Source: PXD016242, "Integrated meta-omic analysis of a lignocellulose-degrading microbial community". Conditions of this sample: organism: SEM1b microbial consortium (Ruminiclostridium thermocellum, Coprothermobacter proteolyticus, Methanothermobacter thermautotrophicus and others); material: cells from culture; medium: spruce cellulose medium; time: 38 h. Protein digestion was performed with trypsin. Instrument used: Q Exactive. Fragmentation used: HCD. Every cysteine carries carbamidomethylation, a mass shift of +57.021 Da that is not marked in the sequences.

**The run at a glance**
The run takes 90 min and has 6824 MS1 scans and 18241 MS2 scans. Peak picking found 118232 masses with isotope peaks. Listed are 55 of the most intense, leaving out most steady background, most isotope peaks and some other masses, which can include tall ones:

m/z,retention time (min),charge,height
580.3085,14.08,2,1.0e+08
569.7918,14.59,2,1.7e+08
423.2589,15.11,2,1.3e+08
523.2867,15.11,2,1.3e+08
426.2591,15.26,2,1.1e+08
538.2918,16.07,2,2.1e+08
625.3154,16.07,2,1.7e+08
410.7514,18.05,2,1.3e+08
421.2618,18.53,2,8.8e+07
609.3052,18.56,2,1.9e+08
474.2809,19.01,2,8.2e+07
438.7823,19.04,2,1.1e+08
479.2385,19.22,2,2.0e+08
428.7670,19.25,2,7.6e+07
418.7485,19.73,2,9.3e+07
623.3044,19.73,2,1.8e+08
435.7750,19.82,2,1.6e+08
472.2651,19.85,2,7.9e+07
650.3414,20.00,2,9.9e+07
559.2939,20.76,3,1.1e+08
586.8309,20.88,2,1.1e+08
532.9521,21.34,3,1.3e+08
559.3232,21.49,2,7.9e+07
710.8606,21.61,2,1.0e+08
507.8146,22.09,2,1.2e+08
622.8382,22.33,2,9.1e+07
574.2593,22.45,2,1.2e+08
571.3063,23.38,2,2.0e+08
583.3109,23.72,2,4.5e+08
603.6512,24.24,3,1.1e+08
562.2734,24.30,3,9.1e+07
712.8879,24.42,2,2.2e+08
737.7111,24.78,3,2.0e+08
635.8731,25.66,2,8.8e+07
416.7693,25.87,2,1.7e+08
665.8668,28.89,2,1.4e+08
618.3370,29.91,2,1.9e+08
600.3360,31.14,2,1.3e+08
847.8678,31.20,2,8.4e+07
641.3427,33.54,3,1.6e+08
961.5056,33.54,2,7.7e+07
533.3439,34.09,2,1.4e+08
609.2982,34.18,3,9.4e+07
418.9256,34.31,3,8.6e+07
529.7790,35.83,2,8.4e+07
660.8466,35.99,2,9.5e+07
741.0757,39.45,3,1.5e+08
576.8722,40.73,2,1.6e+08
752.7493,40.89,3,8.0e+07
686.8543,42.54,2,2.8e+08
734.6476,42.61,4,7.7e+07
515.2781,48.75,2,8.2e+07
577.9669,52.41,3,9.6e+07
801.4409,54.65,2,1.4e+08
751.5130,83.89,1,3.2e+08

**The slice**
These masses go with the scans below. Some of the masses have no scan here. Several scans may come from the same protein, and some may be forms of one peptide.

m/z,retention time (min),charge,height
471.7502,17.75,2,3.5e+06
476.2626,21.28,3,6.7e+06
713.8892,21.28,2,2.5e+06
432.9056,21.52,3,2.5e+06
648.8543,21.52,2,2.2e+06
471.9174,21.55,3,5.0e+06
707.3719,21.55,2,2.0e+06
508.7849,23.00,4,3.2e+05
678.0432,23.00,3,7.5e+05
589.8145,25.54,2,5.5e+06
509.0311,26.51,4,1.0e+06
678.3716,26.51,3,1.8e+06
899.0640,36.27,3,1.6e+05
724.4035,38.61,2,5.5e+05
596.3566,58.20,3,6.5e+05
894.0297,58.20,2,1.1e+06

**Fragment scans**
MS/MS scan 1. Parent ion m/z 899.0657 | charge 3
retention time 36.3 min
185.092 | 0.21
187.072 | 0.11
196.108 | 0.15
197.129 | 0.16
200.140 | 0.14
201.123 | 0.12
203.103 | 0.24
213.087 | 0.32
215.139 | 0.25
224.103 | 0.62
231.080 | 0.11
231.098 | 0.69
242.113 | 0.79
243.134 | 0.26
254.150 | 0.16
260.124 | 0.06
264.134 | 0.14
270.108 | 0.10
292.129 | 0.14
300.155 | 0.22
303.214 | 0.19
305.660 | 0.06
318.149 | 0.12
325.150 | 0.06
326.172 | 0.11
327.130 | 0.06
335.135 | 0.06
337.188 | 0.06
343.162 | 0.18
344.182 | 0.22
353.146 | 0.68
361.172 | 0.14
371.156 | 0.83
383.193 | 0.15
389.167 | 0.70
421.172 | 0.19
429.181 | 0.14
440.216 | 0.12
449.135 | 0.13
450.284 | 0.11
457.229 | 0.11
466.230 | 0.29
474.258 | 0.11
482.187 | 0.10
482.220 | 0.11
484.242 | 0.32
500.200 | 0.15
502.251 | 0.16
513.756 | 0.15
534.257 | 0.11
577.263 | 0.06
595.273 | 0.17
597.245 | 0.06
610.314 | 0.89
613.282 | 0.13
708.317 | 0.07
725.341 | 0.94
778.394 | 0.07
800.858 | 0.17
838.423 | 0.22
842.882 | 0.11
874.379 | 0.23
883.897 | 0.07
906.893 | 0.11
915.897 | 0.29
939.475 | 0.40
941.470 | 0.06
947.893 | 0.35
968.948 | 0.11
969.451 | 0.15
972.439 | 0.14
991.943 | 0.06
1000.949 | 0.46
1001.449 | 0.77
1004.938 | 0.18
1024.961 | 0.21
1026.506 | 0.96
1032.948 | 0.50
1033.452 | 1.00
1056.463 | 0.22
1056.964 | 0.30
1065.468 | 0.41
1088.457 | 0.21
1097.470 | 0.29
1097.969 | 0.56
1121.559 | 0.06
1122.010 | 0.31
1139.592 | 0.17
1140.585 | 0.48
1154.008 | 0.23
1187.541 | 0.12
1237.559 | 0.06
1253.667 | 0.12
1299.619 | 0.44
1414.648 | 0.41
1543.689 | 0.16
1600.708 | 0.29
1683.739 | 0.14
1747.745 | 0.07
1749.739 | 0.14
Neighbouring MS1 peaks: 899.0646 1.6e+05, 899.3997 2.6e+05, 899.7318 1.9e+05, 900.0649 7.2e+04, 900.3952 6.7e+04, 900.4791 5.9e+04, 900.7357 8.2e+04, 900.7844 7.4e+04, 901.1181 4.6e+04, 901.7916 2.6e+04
Best match: GTTEIEGLM[+15.9949]M[+15.9949]GEDCLSTIDCFRK - confident
Protein: 3-phosphoshikimate 1-carboxyvinyltransferase (aroA, A3DGD9, Acetivibrio thermocellus)
Identified fragments:
185.092 int(TT-H2O)
187.072 int(EG)
197.129 int(TI-H2O)
201.123 int(LS)
203.103 int(TT)
213.087 int(TE-H2O)
215.139 int(TI)
231.098 int(TE)
242.113 b3-H2O
243.134 int(EI)
260.124 b3
300.155 int(IEG)
303.214 y2
305.660 y4++
318.149 int(GLM[+15.9949])
326.172 int(TEI-H2O)
344.182 int(TEI)
361.172 a4
371.156 b4-H2O
389.167 b4
449.135 int(M[+15.9949]GED)
450.284 y3
474.258 a5
484.242 b5-H2O
502.251 b5
513.756 y8++
610.314 y4
613.282 b6-H2O
708.317 y5-NH3
725.341 y5
800.858 y13++
838.423 y6
874.379 y14++
915.897 y15-CH4SO++
939.475 y7
947.893 y15++
1000.949 y17-CH4SO++
1001.449 y17-CH4SO++ 13C
1026.506 y8
1032.948 y17++
1033.452 y17++ 13C
1065.468 y18-CH4SO++
1088.457 y18-H2O++
1097.470 y18++
1097.969 y18++ 13C
1122.010 y19-CH4SO++
1139.592 y9
1154.008 y19++
1299.619 y10
1414.648 y11
1543.689 y12
1600.708 y13
1683.739 y14-CH4SO
1747.745 y14

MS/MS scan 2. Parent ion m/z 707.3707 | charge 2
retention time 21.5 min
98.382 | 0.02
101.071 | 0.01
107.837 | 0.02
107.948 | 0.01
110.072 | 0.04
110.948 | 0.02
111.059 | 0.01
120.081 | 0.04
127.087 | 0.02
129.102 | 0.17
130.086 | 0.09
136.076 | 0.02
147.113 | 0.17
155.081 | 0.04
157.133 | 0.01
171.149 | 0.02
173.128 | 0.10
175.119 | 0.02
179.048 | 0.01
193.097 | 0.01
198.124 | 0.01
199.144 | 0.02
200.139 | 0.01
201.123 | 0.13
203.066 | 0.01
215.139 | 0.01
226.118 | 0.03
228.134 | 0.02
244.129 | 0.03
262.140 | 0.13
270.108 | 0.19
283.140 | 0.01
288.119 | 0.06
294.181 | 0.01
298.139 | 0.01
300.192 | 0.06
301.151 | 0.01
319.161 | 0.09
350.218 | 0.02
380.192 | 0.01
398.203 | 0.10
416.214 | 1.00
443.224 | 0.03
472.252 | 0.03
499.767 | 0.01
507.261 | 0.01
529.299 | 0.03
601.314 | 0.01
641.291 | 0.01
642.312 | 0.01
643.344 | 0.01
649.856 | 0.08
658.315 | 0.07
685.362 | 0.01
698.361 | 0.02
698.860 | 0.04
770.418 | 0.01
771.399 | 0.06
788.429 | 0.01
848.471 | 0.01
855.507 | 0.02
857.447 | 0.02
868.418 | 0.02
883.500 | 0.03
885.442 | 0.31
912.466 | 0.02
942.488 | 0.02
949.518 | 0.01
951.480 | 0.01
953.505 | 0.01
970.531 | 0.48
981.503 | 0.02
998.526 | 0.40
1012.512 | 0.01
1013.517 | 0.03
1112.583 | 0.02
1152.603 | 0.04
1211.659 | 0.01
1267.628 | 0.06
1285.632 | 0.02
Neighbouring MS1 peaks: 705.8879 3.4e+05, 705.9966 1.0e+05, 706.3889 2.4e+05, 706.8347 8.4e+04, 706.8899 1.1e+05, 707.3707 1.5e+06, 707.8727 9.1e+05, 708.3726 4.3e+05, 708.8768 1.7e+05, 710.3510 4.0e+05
Best match: DSLRGEINIPGDK - confident
Protein: 3-phosphoshikimate 1-carboxyvinyltransferase (aroA, A3DGD9, Acetivibrio thermocellus)
Identified fragments:
127.087 int(PG-CO)
129.102 y1-H2O
130.086 y1-NH3
147.113 y1
155.081 int(PG)
173.128 int(SL-CO)
200.139 int(IN-CO)
201.123 int(SL)
203.066 b2
228.134 int(IN)
244.129 y2-H2O
262.140 y2
270.108 int(PGD)
298.139 b3-H2O
301.151 y3-H2O
319.161 y3
398.203 y4-H2O
416.214 y4
443.224 b8++
472.252 b4
499.767 b9++
529.299 y5
641.291 b6-NH3
643.344 y6
649.856 y12++
658.315 b6
698.361 p-H2O++
698.860 p-NH3++
771.399 b7
857.447 a8
868.418 b8-NH3
885.442 b8
942.488 y9
970.531 a9
981.503 b9-NH3
998.526 b9
1152.603 b11
1267.628 b12

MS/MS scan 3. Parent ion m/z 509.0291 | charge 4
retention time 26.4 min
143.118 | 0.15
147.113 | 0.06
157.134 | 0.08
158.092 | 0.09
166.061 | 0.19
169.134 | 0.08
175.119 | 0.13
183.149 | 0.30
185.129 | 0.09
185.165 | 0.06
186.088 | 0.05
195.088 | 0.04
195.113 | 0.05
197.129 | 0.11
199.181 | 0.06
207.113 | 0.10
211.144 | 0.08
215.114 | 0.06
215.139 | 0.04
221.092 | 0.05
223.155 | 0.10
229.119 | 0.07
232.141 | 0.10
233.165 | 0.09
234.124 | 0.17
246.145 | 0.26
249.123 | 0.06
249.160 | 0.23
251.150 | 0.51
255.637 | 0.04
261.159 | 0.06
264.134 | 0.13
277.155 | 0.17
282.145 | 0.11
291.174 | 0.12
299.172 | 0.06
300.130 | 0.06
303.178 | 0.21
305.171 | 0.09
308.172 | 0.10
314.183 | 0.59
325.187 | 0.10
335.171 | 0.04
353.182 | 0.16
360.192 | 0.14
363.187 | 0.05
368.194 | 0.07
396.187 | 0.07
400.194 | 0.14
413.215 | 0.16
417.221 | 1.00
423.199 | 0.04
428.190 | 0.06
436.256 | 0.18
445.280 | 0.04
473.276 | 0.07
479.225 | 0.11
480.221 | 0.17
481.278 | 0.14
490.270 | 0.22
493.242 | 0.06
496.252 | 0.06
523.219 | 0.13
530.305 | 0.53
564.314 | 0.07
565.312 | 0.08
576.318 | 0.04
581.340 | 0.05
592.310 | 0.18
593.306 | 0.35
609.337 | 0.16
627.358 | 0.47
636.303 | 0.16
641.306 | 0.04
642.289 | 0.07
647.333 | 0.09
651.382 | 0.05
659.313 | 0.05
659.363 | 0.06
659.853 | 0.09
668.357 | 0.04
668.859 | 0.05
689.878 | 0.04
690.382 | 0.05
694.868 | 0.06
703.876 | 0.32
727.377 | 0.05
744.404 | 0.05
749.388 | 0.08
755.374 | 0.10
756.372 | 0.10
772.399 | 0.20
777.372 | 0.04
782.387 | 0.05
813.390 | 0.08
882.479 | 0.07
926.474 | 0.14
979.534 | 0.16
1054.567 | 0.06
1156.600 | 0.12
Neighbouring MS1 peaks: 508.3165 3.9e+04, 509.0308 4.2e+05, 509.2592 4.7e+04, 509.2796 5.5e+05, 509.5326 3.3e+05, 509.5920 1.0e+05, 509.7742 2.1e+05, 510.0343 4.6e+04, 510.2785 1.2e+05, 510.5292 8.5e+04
Best match: IHGN[+0.9840]GLYGLKPPSAPLNAGR - confident
Protein: 3-phosphoshikimate 1-carboxyvinyltransferase (aroA, A3DGD9, Acetivibrio thermocellus)
Identified fragments:
158.092 y1-NH3
175.119 y1
183.149 int(PL-CO)
186.088 int(NA)
195.088 int(HG)
195.113 int(PP)
211.144 int(PL)
215.114 y2-NH3
221.092 int(YG)
223.155 a2
232.141 y2
249.160 int(LY-CO)
251.150 b2
264.134 int(PPS-H2O)
277.155 int(LY)
282.145 int(PPS)
299.172 int(LNA)
303.178 y3
308.172 b3
314.183 y6++
325.187 int(PLN)
353.182 int(PPSA)
400.194 y4-NH3
417.221 y4
423.199 b4
480.221 b5
490.270 y10++
530.305 y5
565.312 a6
576.318 b11++
593.306 b6
627.358 y6
668.357 b13++
668.859 b13++ 13C
694.868 b14-H2O++
703.876 b14++
756.372 b7
813.390 b8
882.479 y9
926.474 b9
979.534 y10
1054.567 b10

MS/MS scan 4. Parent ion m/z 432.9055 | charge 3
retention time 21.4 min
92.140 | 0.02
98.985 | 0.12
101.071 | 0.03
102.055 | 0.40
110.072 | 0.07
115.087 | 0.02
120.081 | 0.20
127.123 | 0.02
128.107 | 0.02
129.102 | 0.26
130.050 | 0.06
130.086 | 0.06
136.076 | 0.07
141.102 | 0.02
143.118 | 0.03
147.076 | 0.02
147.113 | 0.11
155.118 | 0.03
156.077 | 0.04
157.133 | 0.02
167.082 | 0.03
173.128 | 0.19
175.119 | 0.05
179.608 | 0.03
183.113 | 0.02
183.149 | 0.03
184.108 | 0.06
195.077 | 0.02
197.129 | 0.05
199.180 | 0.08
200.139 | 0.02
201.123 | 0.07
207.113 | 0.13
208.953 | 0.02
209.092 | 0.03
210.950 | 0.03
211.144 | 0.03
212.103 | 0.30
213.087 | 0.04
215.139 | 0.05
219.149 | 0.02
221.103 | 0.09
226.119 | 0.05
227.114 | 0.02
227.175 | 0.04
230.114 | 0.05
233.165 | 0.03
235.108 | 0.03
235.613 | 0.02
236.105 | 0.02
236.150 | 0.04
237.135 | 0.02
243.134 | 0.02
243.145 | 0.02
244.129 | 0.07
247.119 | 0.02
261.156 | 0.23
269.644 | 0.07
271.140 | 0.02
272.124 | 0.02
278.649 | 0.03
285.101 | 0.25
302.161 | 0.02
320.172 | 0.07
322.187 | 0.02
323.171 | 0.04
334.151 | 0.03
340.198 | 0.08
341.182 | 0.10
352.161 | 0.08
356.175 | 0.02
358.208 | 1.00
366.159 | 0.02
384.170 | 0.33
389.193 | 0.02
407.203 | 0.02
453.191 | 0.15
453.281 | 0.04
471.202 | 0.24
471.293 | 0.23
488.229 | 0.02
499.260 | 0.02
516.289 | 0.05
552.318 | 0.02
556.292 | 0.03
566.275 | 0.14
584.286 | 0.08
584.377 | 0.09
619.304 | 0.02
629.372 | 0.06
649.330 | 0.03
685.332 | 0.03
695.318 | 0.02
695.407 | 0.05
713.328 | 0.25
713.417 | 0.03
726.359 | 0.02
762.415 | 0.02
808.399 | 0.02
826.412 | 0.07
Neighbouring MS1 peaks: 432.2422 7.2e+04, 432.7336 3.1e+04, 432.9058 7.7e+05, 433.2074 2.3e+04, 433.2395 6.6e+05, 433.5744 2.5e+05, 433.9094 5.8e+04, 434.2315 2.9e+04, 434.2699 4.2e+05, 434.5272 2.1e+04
Best match: M[+15.9949]HVSIEILPNK - confident
Protein: 3-phosphoshikimate 1-carboxyvinyltransferase (aroA, A3DGD9, Acetivibrio thermocellus)
Identified fragments:
102.055 Imm-E
110.072 Imm-H
129.102 y1-H2O
130.086 y1-NH3
147.113 y1
173.128 int(SI-CO)
179.608 y3++
183.113 int(SI-H2O)
183.149 int(LP-CO)
184.108 int(PN-CO)
199.180 int(IL-CO)
201.123 int(SI)
211.144 int(LP)
212.103 int(PN)
215.139 int(IE-CO)
221.103 b2-CH4SO
227.175 int(IL)
236.105 b4++
236.150 y4++
237.135 int(HV)
243.134 int(IE)
243.145 y2-H2O
244.129 y2-NH3
261.156 y2
285.101 b2
320.172 b3-CH4SO
340.198 y3-H2O
341.182 y3-NH3
356.175 a3
358.208 y3
366.159 b3-H2O
384.170 b3
407.203 b4-CH4SO
453.191 b4-H2O
453.281 y4-H2O
471.202 b4
471.293 y4
556.292 a5
566.275 b5-H2O
584.286 b5
584.377 y5
649.330 b6-CH4SO
685.332 a6
695.318 b6-H2O
695.407 y6-H2O
713.328 b6
713.417 y6
762.415 b7-CH4SO
808.399 b7-H2O
826.412 b7

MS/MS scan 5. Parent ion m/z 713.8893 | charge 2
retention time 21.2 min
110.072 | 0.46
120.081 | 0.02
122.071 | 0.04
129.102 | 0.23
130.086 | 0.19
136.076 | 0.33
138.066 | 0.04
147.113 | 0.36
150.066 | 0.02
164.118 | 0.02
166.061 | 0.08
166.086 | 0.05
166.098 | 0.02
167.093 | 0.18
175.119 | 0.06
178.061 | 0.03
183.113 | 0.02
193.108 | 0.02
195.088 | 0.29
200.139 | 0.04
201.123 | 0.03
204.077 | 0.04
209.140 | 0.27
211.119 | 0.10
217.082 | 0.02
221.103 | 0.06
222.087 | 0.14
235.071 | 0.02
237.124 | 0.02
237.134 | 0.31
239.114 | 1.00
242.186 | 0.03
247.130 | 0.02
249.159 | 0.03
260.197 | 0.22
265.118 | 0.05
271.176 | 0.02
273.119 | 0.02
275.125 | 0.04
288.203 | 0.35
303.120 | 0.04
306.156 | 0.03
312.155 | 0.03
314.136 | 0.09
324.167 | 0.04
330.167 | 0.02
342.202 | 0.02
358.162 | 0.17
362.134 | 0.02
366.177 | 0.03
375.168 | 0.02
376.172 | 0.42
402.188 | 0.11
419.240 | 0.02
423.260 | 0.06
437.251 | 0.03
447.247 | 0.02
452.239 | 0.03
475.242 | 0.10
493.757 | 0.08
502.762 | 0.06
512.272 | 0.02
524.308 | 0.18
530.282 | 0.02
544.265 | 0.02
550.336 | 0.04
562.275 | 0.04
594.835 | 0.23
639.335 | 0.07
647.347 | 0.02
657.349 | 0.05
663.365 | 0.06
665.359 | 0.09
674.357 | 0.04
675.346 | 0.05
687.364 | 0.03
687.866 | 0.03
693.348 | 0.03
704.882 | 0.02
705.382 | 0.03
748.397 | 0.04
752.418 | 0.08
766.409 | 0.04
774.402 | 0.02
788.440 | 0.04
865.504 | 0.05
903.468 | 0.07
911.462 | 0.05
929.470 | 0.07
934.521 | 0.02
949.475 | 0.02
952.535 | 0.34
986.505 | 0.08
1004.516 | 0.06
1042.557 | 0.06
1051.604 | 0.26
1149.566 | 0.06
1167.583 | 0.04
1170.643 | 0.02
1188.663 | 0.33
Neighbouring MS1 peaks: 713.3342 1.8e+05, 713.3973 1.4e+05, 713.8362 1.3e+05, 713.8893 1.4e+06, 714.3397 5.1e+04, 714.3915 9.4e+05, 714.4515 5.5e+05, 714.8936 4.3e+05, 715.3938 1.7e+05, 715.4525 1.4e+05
Best match: THHVSILDTYIK - confident
Protein: 3-phosphoshikimate 1-carboxyvinyltransferase (aroA, A3DGD9, Acetivibrio thermocellus)
Identified fragments:
110.072 Imm-H
129.102 y1-H2O
130.086 y1-NH3
136.076 Imm-Y
147.113 y1
183.113 int(SI-H2O)
201.123 int(SI)
209.140 int(HV-CO)
211.119 a2
217.082 int(DT)
221.103 b2-H2O
237.124 int(TY-CO)
237.134 int(HV)
239.114 b2
242.186 y2-H2O
247.130 int(HH-CO)
260.197 y2
265.118 int(TY)
275.125 int(HH)
306.156 int(HVS-H2O)
312.155 int(LDT-H2O)
324.167 int(HVS)
330.167 int(LDT)
342.202 int(ILD)
358.162 b3-H2O
376.172 b3
423.260 y3
437.251 int(HVSI)
447.247 a4
452.239 b8++
475.242 b4
493.757 b9-H2O++
502.762 b9++
524.308 y4
544.265 b5-H2O
562.275 b5
594.835 y10++
639.335 y5
657.349 b6-H2O
663.365 y11++
704.882 p-H2O++
705.382 p-NH3++
752.418 y6
788.440 b7
865.504 y7
903.468 b8
934.521 y8-H2O
952.535 y8
986.505 b9-H2O
1004.516 b9
1051.604 y9
1149.566 b10-H2O
1167.583 b10
1170.643 y10-H2O
1188.663 y10

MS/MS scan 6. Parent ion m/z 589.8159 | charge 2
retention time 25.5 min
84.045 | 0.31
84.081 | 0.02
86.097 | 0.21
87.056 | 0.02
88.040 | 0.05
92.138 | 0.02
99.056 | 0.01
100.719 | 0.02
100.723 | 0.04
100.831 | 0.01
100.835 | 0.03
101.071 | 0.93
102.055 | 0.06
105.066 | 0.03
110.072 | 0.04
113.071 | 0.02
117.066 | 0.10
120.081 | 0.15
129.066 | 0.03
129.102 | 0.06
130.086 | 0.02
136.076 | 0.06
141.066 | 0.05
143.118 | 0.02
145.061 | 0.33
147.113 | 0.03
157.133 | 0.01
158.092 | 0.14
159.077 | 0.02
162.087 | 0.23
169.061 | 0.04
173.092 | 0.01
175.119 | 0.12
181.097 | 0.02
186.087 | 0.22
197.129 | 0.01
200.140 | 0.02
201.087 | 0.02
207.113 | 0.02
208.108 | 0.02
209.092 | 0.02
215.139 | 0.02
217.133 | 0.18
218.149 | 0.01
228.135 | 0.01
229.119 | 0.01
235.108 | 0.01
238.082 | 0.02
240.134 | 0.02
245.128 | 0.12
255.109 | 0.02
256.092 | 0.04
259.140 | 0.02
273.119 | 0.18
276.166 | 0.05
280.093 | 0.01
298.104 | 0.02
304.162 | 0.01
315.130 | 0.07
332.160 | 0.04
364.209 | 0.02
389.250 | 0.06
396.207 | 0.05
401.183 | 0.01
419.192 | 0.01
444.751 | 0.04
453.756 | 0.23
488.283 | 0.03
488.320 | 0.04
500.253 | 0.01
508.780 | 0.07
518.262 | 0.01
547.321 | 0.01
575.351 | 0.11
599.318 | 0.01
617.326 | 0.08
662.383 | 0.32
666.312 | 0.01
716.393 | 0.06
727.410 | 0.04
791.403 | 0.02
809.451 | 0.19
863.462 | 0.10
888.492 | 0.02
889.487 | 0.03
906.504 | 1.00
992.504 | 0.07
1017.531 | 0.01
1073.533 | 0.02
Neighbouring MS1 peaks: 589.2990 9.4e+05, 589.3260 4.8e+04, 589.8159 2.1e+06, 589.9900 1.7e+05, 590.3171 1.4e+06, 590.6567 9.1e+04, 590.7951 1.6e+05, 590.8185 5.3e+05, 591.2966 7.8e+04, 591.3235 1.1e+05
Best match: SGQPFSSVLTR - confident
Protein: 3-phosphoshikimate 1-carboxyvinyltransferase (aroA, A3DGD9, Acetivibrio thermocellus)
Identified fragments:
84.045 Imm-Q-NH3
86.097 Imm-L/I
101.071 Imm-Q
117.066 a2
120.081 Imm-F
145.061 b2
158.092 y1-NH3
175.119 y1
186.087 int(GQ)
197.129 int(LT-H2O)
207.113 int(FS-CO)
215.139 int(LT)
235.108 int(FS)
245.128 a3
255.109 b3-H2O
256.092 b3-NH3
259.140 y2-NH3
273.119 b3
276.166 y2
332.160 int(PFS)
389.250 y3
419.192 int(PFSS)
444.751 y8-H2O++
453.756 y8++
488.320 y4
508.780 y9-H2O++
518.262 int(PFSSV)
575.351 y5
662.383 y6
809.451 y7
888.492 y8-H2O
906.504 y8
1017.531 y9-NH3

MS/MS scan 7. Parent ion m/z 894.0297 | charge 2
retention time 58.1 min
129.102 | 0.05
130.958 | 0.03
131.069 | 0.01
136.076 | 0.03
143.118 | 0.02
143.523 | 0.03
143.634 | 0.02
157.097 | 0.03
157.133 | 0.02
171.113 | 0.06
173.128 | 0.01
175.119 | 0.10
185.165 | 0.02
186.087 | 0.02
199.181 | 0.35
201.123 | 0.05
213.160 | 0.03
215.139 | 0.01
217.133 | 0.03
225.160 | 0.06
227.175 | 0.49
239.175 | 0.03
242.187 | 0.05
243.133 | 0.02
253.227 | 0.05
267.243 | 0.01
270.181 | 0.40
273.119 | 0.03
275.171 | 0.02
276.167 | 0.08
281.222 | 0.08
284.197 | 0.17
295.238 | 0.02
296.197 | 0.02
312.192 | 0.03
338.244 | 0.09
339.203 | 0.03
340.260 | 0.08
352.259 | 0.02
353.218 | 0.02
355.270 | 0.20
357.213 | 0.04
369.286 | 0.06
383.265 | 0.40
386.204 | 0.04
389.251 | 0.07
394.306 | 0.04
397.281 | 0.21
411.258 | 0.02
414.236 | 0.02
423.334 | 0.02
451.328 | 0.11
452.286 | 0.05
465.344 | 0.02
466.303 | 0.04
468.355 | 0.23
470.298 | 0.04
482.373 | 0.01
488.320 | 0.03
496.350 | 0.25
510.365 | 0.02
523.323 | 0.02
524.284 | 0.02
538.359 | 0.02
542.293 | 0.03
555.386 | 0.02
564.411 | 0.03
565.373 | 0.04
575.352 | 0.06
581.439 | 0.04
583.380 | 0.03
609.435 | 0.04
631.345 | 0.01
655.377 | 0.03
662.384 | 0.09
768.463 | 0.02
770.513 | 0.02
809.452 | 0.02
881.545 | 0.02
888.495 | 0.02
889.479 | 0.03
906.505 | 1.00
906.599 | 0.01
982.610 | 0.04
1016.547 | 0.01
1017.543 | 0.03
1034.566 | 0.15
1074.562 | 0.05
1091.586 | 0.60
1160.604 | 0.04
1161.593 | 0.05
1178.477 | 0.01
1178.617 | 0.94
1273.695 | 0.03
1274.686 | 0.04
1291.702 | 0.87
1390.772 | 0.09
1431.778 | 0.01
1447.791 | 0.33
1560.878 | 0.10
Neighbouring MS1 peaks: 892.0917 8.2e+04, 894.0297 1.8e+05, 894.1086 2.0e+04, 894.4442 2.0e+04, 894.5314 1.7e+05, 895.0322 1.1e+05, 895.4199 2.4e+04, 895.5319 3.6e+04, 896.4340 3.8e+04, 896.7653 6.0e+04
Against scan 6, this peptide measures about 608.43 Da heavier. The peaks in common include that scan's y1, y2, y3, y4, y5, y6, y7 and y8. Shifted by that mass: that scan's b3 to 881.545 (b9 here).
Best match: LLLGVLSGQPFSSVLTR - confident
Protein: 3-phosphoshikimate 1-carboxyvinyltransferase (aroA, A3DGD9, Acetivibrio thermocellus)
Identified fragments:
129.102 int(GV-CO)
143.118 int(LG-CO)
157.097 int(GV)
171.113 int(LG)
173.128 int(LS-CO)
175.119 y1
185.165 int(VL-CO)
186.087 int(GQ)
199.181 a2
201.123 int(LS)
213.160 int(VL)
215.139 int(LT)
227.175 b2
270.181 int(LGV)
273.119 int(SGQ)
276.167 y2
284.197 int(LLG)
340.260 b3
357.213 int(GVLS)
369.286 a4
383.265 int(LLGV)
386.204 int(LSGQ)
389.251 y3
397.281 b4
468.355 a5
488.320 y4
496.350 b5
575.352 y5
581.439 a6
609.435 b6
631.345 int(PFSSVL)
662.384 y6
809.452 y7
881.545 b9
888.495 y8-H2O
889.479 y8-NH3
906.505 y8
1016.547 y9-H2O
1017.543 y9-NH3
1034.566 y9
1074.562 y10-NH3
1091.586 y10
1160.604 y11-H2O
1161.593 y11-NH3
1178.617 y11
1273.695 y12-H2O
1274.686 y12-NH3
1291.702 y12
1390.772 y13
1447.791 y14
1560.878 y15

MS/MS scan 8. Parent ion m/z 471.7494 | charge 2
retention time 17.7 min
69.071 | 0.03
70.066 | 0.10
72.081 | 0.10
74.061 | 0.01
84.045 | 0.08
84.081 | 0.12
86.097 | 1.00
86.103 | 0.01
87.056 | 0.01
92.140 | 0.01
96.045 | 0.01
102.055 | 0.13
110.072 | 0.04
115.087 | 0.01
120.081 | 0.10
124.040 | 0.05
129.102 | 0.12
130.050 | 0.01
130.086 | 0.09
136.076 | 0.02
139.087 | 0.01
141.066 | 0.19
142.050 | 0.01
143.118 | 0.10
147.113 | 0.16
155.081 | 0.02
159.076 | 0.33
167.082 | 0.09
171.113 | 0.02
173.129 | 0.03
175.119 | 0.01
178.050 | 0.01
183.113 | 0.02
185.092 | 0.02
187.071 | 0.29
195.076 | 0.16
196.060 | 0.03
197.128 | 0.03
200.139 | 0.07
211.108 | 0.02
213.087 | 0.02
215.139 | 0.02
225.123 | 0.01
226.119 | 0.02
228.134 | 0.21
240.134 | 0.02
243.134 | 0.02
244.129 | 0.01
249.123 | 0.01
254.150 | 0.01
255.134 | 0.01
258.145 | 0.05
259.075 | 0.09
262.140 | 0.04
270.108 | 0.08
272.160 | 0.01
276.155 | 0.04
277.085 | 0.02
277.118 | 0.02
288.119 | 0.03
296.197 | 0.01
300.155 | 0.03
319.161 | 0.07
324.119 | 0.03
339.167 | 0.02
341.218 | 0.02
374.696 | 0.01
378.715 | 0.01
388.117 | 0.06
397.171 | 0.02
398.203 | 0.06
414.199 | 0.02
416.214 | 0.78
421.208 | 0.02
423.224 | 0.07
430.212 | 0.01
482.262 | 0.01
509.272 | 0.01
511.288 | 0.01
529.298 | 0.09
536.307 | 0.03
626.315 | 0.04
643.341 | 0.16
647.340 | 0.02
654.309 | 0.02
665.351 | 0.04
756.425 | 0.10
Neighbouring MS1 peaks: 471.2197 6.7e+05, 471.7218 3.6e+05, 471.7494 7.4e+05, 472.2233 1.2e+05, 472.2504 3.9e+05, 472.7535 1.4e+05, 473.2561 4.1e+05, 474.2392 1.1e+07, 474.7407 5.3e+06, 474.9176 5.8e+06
Against scan 2, the neutral mass is about 471.24 Da lighter. Shared peaks include scan 2's y1, y2, y3, y4, y5 and y6. Moved by the same mass: that scan's b6 to 187.071 (b2 here), b7 to 300.155 (b3 here), b8 to 414.199 (b4 here).
Best match: GEINIPGDK - confident
Protein: 3-phosphoshikimate 1-carboxyvinyltransferase (aroA, A3DGD9, Acetivibrio thermocellus)
Identified fragments:
70.066 Imm-P
84.045 Imm-E-H2O
84.081 Imm-K-NH3
86.097 Imm-L/I
87.056 Imm-N
102.055 Imm-E
129.102 y1-H2O
130.086 y1-NH3
147.113 y1
155.081 int(PG)
159.076 a2
187.071 b2
200.139 int(IN-CO)
215.139 int(EI-CO)
225.123 int(EI-H2O)
228.134 int(IN)
243.134 int(EI)
244.129 y2-H2O
262.140 y2
270.108 int(PGD)
272.160 a3
300.155 b3
319.161 y3
341.218 int(INI)
378.715 y7++
397.171 b4-NH3
398.203 y4-H2O
414.199 b4
416.214 y4
509.272 b5-H2O
511.288 y5-H2O
529.298 y5
626.315 y6-NH3
643.341 y6
756.425 y7

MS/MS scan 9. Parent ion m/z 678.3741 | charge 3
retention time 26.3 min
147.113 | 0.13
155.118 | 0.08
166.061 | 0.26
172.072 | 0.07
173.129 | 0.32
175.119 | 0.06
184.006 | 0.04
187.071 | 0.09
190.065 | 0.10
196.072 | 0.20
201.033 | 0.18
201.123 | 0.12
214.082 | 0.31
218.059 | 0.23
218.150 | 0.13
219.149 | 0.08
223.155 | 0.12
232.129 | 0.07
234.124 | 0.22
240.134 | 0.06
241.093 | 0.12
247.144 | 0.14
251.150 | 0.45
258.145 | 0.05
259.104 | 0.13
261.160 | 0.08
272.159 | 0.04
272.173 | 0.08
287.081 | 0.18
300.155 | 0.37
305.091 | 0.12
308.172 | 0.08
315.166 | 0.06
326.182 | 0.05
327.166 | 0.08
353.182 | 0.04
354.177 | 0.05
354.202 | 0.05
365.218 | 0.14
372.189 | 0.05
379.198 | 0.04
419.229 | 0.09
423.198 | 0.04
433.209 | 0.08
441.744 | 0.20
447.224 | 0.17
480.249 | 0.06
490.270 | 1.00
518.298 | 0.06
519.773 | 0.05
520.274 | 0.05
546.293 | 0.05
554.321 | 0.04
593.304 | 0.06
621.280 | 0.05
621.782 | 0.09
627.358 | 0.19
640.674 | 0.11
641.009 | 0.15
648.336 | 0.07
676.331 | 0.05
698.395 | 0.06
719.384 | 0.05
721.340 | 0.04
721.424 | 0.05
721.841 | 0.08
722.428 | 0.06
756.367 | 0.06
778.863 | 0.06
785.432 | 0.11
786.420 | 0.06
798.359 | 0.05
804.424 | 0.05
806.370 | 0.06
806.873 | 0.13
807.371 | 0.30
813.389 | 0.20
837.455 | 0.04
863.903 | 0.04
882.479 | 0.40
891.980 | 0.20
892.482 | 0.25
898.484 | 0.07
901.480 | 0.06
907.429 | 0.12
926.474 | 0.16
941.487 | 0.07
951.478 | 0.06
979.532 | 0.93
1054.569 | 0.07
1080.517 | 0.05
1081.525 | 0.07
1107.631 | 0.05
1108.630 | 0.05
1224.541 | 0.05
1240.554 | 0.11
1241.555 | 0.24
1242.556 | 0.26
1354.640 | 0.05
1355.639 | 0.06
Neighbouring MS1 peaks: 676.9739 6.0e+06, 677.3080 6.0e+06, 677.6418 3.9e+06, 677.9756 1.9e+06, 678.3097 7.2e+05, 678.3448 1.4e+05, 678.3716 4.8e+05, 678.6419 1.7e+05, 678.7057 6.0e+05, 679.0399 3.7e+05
Same neutral mass as scan 3, in a different charge state and at about the same time. Recurring here: that scan's b8, b9, b10, y1, y6, y9, y10 and y10++.
Best match: IHGN[+0.9840]GLYGLKPPSAPLNAGR - confident
Protein: 3-phosphoshikimate 1-carboxyvinyltransferase (aroA, A3DGD9, Acetivibrio thermocellus)
Identified fragments:
175.119 y1
223.155 a2
251.150 b2
308.172 b3
353.182 int(PPSA)
423.198 b4
441.744 y9++
490.270 y10++
554.321 y11++
593.304 b6
627.358 y6
640.674 y19+++
641.009 y19+++ 13C
698.395 y7
756.367 b7
785.432 y8
813.389 b8
882.479 y9
891.980 y18++
892.482 b18-H2O++
898.484 a9
901.480 b18++
926.474 b9
979.532 y10
1054.569 b10
1107.631 y11
1108.630 y11 13C

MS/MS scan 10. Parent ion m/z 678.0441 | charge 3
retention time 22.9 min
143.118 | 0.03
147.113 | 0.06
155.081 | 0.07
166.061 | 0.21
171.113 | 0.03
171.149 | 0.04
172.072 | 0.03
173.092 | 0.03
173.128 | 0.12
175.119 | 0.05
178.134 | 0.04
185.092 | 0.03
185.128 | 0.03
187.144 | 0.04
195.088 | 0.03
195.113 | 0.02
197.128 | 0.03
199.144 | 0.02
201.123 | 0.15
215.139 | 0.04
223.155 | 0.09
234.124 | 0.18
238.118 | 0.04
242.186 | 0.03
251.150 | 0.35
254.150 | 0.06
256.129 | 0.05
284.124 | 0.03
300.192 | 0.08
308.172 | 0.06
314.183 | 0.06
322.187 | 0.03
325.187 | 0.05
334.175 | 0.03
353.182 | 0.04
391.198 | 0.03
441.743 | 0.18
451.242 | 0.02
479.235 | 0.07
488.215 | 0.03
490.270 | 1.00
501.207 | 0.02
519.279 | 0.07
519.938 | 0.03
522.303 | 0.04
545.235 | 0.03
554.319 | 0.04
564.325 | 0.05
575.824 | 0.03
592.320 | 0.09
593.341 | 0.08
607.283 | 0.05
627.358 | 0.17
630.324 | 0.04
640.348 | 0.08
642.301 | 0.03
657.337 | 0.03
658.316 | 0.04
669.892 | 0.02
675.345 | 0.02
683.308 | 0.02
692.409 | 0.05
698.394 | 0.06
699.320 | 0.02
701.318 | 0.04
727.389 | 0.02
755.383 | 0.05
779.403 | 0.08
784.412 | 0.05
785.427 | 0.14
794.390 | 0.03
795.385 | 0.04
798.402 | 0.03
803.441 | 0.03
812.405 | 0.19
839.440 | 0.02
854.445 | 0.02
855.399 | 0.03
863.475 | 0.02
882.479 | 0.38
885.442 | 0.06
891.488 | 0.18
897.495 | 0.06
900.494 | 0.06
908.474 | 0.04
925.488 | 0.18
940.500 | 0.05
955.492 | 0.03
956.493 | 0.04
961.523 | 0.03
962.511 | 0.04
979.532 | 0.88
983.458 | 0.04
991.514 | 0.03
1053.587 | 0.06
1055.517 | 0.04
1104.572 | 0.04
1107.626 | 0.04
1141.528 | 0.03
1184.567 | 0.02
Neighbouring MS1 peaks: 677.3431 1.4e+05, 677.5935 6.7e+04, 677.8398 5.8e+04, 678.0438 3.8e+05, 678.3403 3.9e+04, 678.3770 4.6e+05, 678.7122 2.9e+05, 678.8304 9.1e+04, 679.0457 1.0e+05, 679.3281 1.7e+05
Compared with scan 3, this peptide measures about 0.98 Da lighter. Shared peaks include scan 3's b2, b3, y1, y6, y6++, y9, y10 and y10++. Moved by the same mass: that scan's b5 to 479.235, b6 to 592.320, b7 to 755.383, b8 to 812.405, b9 to 925.488.
Best match: IHGNGLYGLKPPSAPLNAGR - confident
Protein: 3-phosphoshikimate 1-carboxyvinyltransferase (aroA, A3DGD9, Acetivibrio thermocellus)
Identified fragments:
143.118 int(GL-CO)
171.113 int(GL)
172.072 int(GN)
175.119 y1
185.092 int(PS)
195.088 int(HG)
195.113 int(PP)
223.155 a2
238.118 int(PSA-H2O)
242.186 int(LK)
251.150 b2
256.129 int(PSA)
308.172 b3
314.183 y6++
325.187 int(PLN)
334.175 int(GLY)
353.182 int(PPSA)
391.198 int(GLYG)
441.743 y9++
451.242 a5
479.235 b5
490.270 y10++
554.319 y11++
564.325 a6
575.824 b11++
592.320 b6
627.358 y6
640.348 y19+++
698.394 y7
727.389 a7
755.383 b7
784.412 a8
785.427 y8
794.390 b8-H2O
795.385 b8-NH3
812.405 b8
882.479 y9
891.488 y18++
897.495 a9
925.488 b9
961.523 y10-H2O
962.511 y10-NH3
979.532 y10
1053.587 b10
1107.626 y11

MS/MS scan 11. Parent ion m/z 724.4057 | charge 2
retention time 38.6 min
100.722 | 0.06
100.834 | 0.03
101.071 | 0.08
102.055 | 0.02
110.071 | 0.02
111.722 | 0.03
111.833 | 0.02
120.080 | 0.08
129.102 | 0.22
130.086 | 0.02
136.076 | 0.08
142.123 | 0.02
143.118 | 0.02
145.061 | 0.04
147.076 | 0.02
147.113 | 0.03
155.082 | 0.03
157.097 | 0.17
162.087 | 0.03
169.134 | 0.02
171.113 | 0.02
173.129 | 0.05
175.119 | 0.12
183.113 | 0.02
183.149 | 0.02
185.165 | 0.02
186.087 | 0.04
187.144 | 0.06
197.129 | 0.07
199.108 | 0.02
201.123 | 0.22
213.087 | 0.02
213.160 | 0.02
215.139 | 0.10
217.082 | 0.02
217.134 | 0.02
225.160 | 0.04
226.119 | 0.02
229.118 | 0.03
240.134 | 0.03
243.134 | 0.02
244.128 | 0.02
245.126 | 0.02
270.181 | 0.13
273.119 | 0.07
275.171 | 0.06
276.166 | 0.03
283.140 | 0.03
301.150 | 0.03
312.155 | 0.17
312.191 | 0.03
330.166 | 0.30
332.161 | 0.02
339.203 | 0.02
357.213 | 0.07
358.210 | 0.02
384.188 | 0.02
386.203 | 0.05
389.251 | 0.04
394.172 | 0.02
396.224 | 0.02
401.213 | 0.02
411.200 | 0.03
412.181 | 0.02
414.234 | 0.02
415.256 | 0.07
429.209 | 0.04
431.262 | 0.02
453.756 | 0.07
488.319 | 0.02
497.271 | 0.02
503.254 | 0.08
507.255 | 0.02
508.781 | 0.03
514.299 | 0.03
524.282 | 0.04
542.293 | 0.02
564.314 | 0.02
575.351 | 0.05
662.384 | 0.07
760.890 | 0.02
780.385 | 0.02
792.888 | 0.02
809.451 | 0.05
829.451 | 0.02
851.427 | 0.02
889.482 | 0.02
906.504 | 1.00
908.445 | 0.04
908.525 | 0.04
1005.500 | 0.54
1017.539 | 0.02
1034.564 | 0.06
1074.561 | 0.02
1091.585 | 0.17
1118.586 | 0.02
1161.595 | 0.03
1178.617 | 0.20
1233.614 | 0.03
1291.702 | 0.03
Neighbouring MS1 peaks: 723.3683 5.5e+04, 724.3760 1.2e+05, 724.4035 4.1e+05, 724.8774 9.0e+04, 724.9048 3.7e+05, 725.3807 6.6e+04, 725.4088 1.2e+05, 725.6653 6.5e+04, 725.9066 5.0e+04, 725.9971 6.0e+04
Compared with scan 6, the neutral mass is about 269.18 Da heavier. Shared peaks include scan 6's y2, y3, y4, y5, y6, y7, y8 and y8++. Shifted by that mass: that scan's b2 to 414.234 (b5 here), b3 to 542.293 (b6 here).
Best match: GVLSGQPFSSVLTR - fairly confident
Protein: 3-phosphoshikimate 1-carboxyvinyltransferase (aroA, A3DGD9, Acetivibrio thermocellus)
Identified fragments:
101.071 Imm-Q
120.080 Imm-F
129.102 a2
145.061 int(SG)
157.097 b2
173.129 int(LS-CO)
175.119 y1
183.113 int(LS-H2O)
185.165 int(VL-CO)
186.087 int(GQ)
187.144 int(LT-CO)
197.129 int(LT-H2O)
201.123 int(LS)
213.160 int(VL)
215.139 int(LT)
217.134 int(PF-CO)
226.119 int(QP)
245.126 int(PF)
270.181 b3
273.119 int(SGQ)
276.166 y2
283.140 int(GQP)
332.161 int(PFS)
339.203 b4-H2O
357.213 b4
386.203 int(LSGQ)
389.251 y3
396.224 b5-H2O
414.234 b5
453.756 y8++
488.319 y4
508.781 y9-H2O++
514.299 a6
524.282 b6-H2O
542.293 b6
575.351 y5
662.384 y6
809.451 y7
889.482 y8-NH3
906.504 y8
1017.539 y9-NH3
1034.564 y9
1074.561 y10-NH3
1091.585 y10
1161.595 y11-NH3
1178.617 y11
1291.702 y12

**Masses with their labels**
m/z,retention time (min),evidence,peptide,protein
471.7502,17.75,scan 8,GEINIPGDK,aroA
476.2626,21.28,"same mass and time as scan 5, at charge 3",THHVSILDTYIK,aroA
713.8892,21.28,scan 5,THHVSILDTYIK,aroA
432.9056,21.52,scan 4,M[+15.9949]HVSIEILPNK,aroA
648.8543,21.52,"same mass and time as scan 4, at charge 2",M[+15.9949]HVSIEILPNK,aroA
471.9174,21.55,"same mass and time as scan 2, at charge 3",DSLRGEINIPGDK,aroA
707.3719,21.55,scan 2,DSLRGEINIPGDK,aroA
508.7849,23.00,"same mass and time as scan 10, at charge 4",IHGNGLYGLKPPSAPLNAGR,aroA
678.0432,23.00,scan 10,IHGNGLYGLKPPSAPLNAGR,aroA
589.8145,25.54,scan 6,SGQPFSSVLTR,aroA
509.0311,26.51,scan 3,IHGN[+0.9840]GLYGLKPPSAPLNAGR,aroA
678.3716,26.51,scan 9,IHGN[+0.9840]GLYGLKPPSAPLNAGR,aroA
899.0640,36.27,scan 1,GTTEIEGLM[+15.9949]M[+15.9949]GEDCLSTIDCFRK,aroA
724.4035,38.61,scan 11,GVLSGQPFSSVLTR,aroA
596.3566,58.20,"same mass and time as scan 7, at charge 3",LLLGVLSGQPFSSVLTR,aroA
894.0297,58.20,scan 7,LLLGVLSGQPFSSVLTR,aroA

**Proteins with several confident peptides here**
- Scans 1, 2, 3, 4, 5, 6, 7, 8, 9, 10 and 11: 9 peptides of 3-phosphoshikimate 1-carboxyvinyltransferase (aroA, A3DGD9, Acetivibrio thermocellus). These scans cover residues 7-19, 34-67, 70-89, 96-112 and 157-168 of its 423 residues.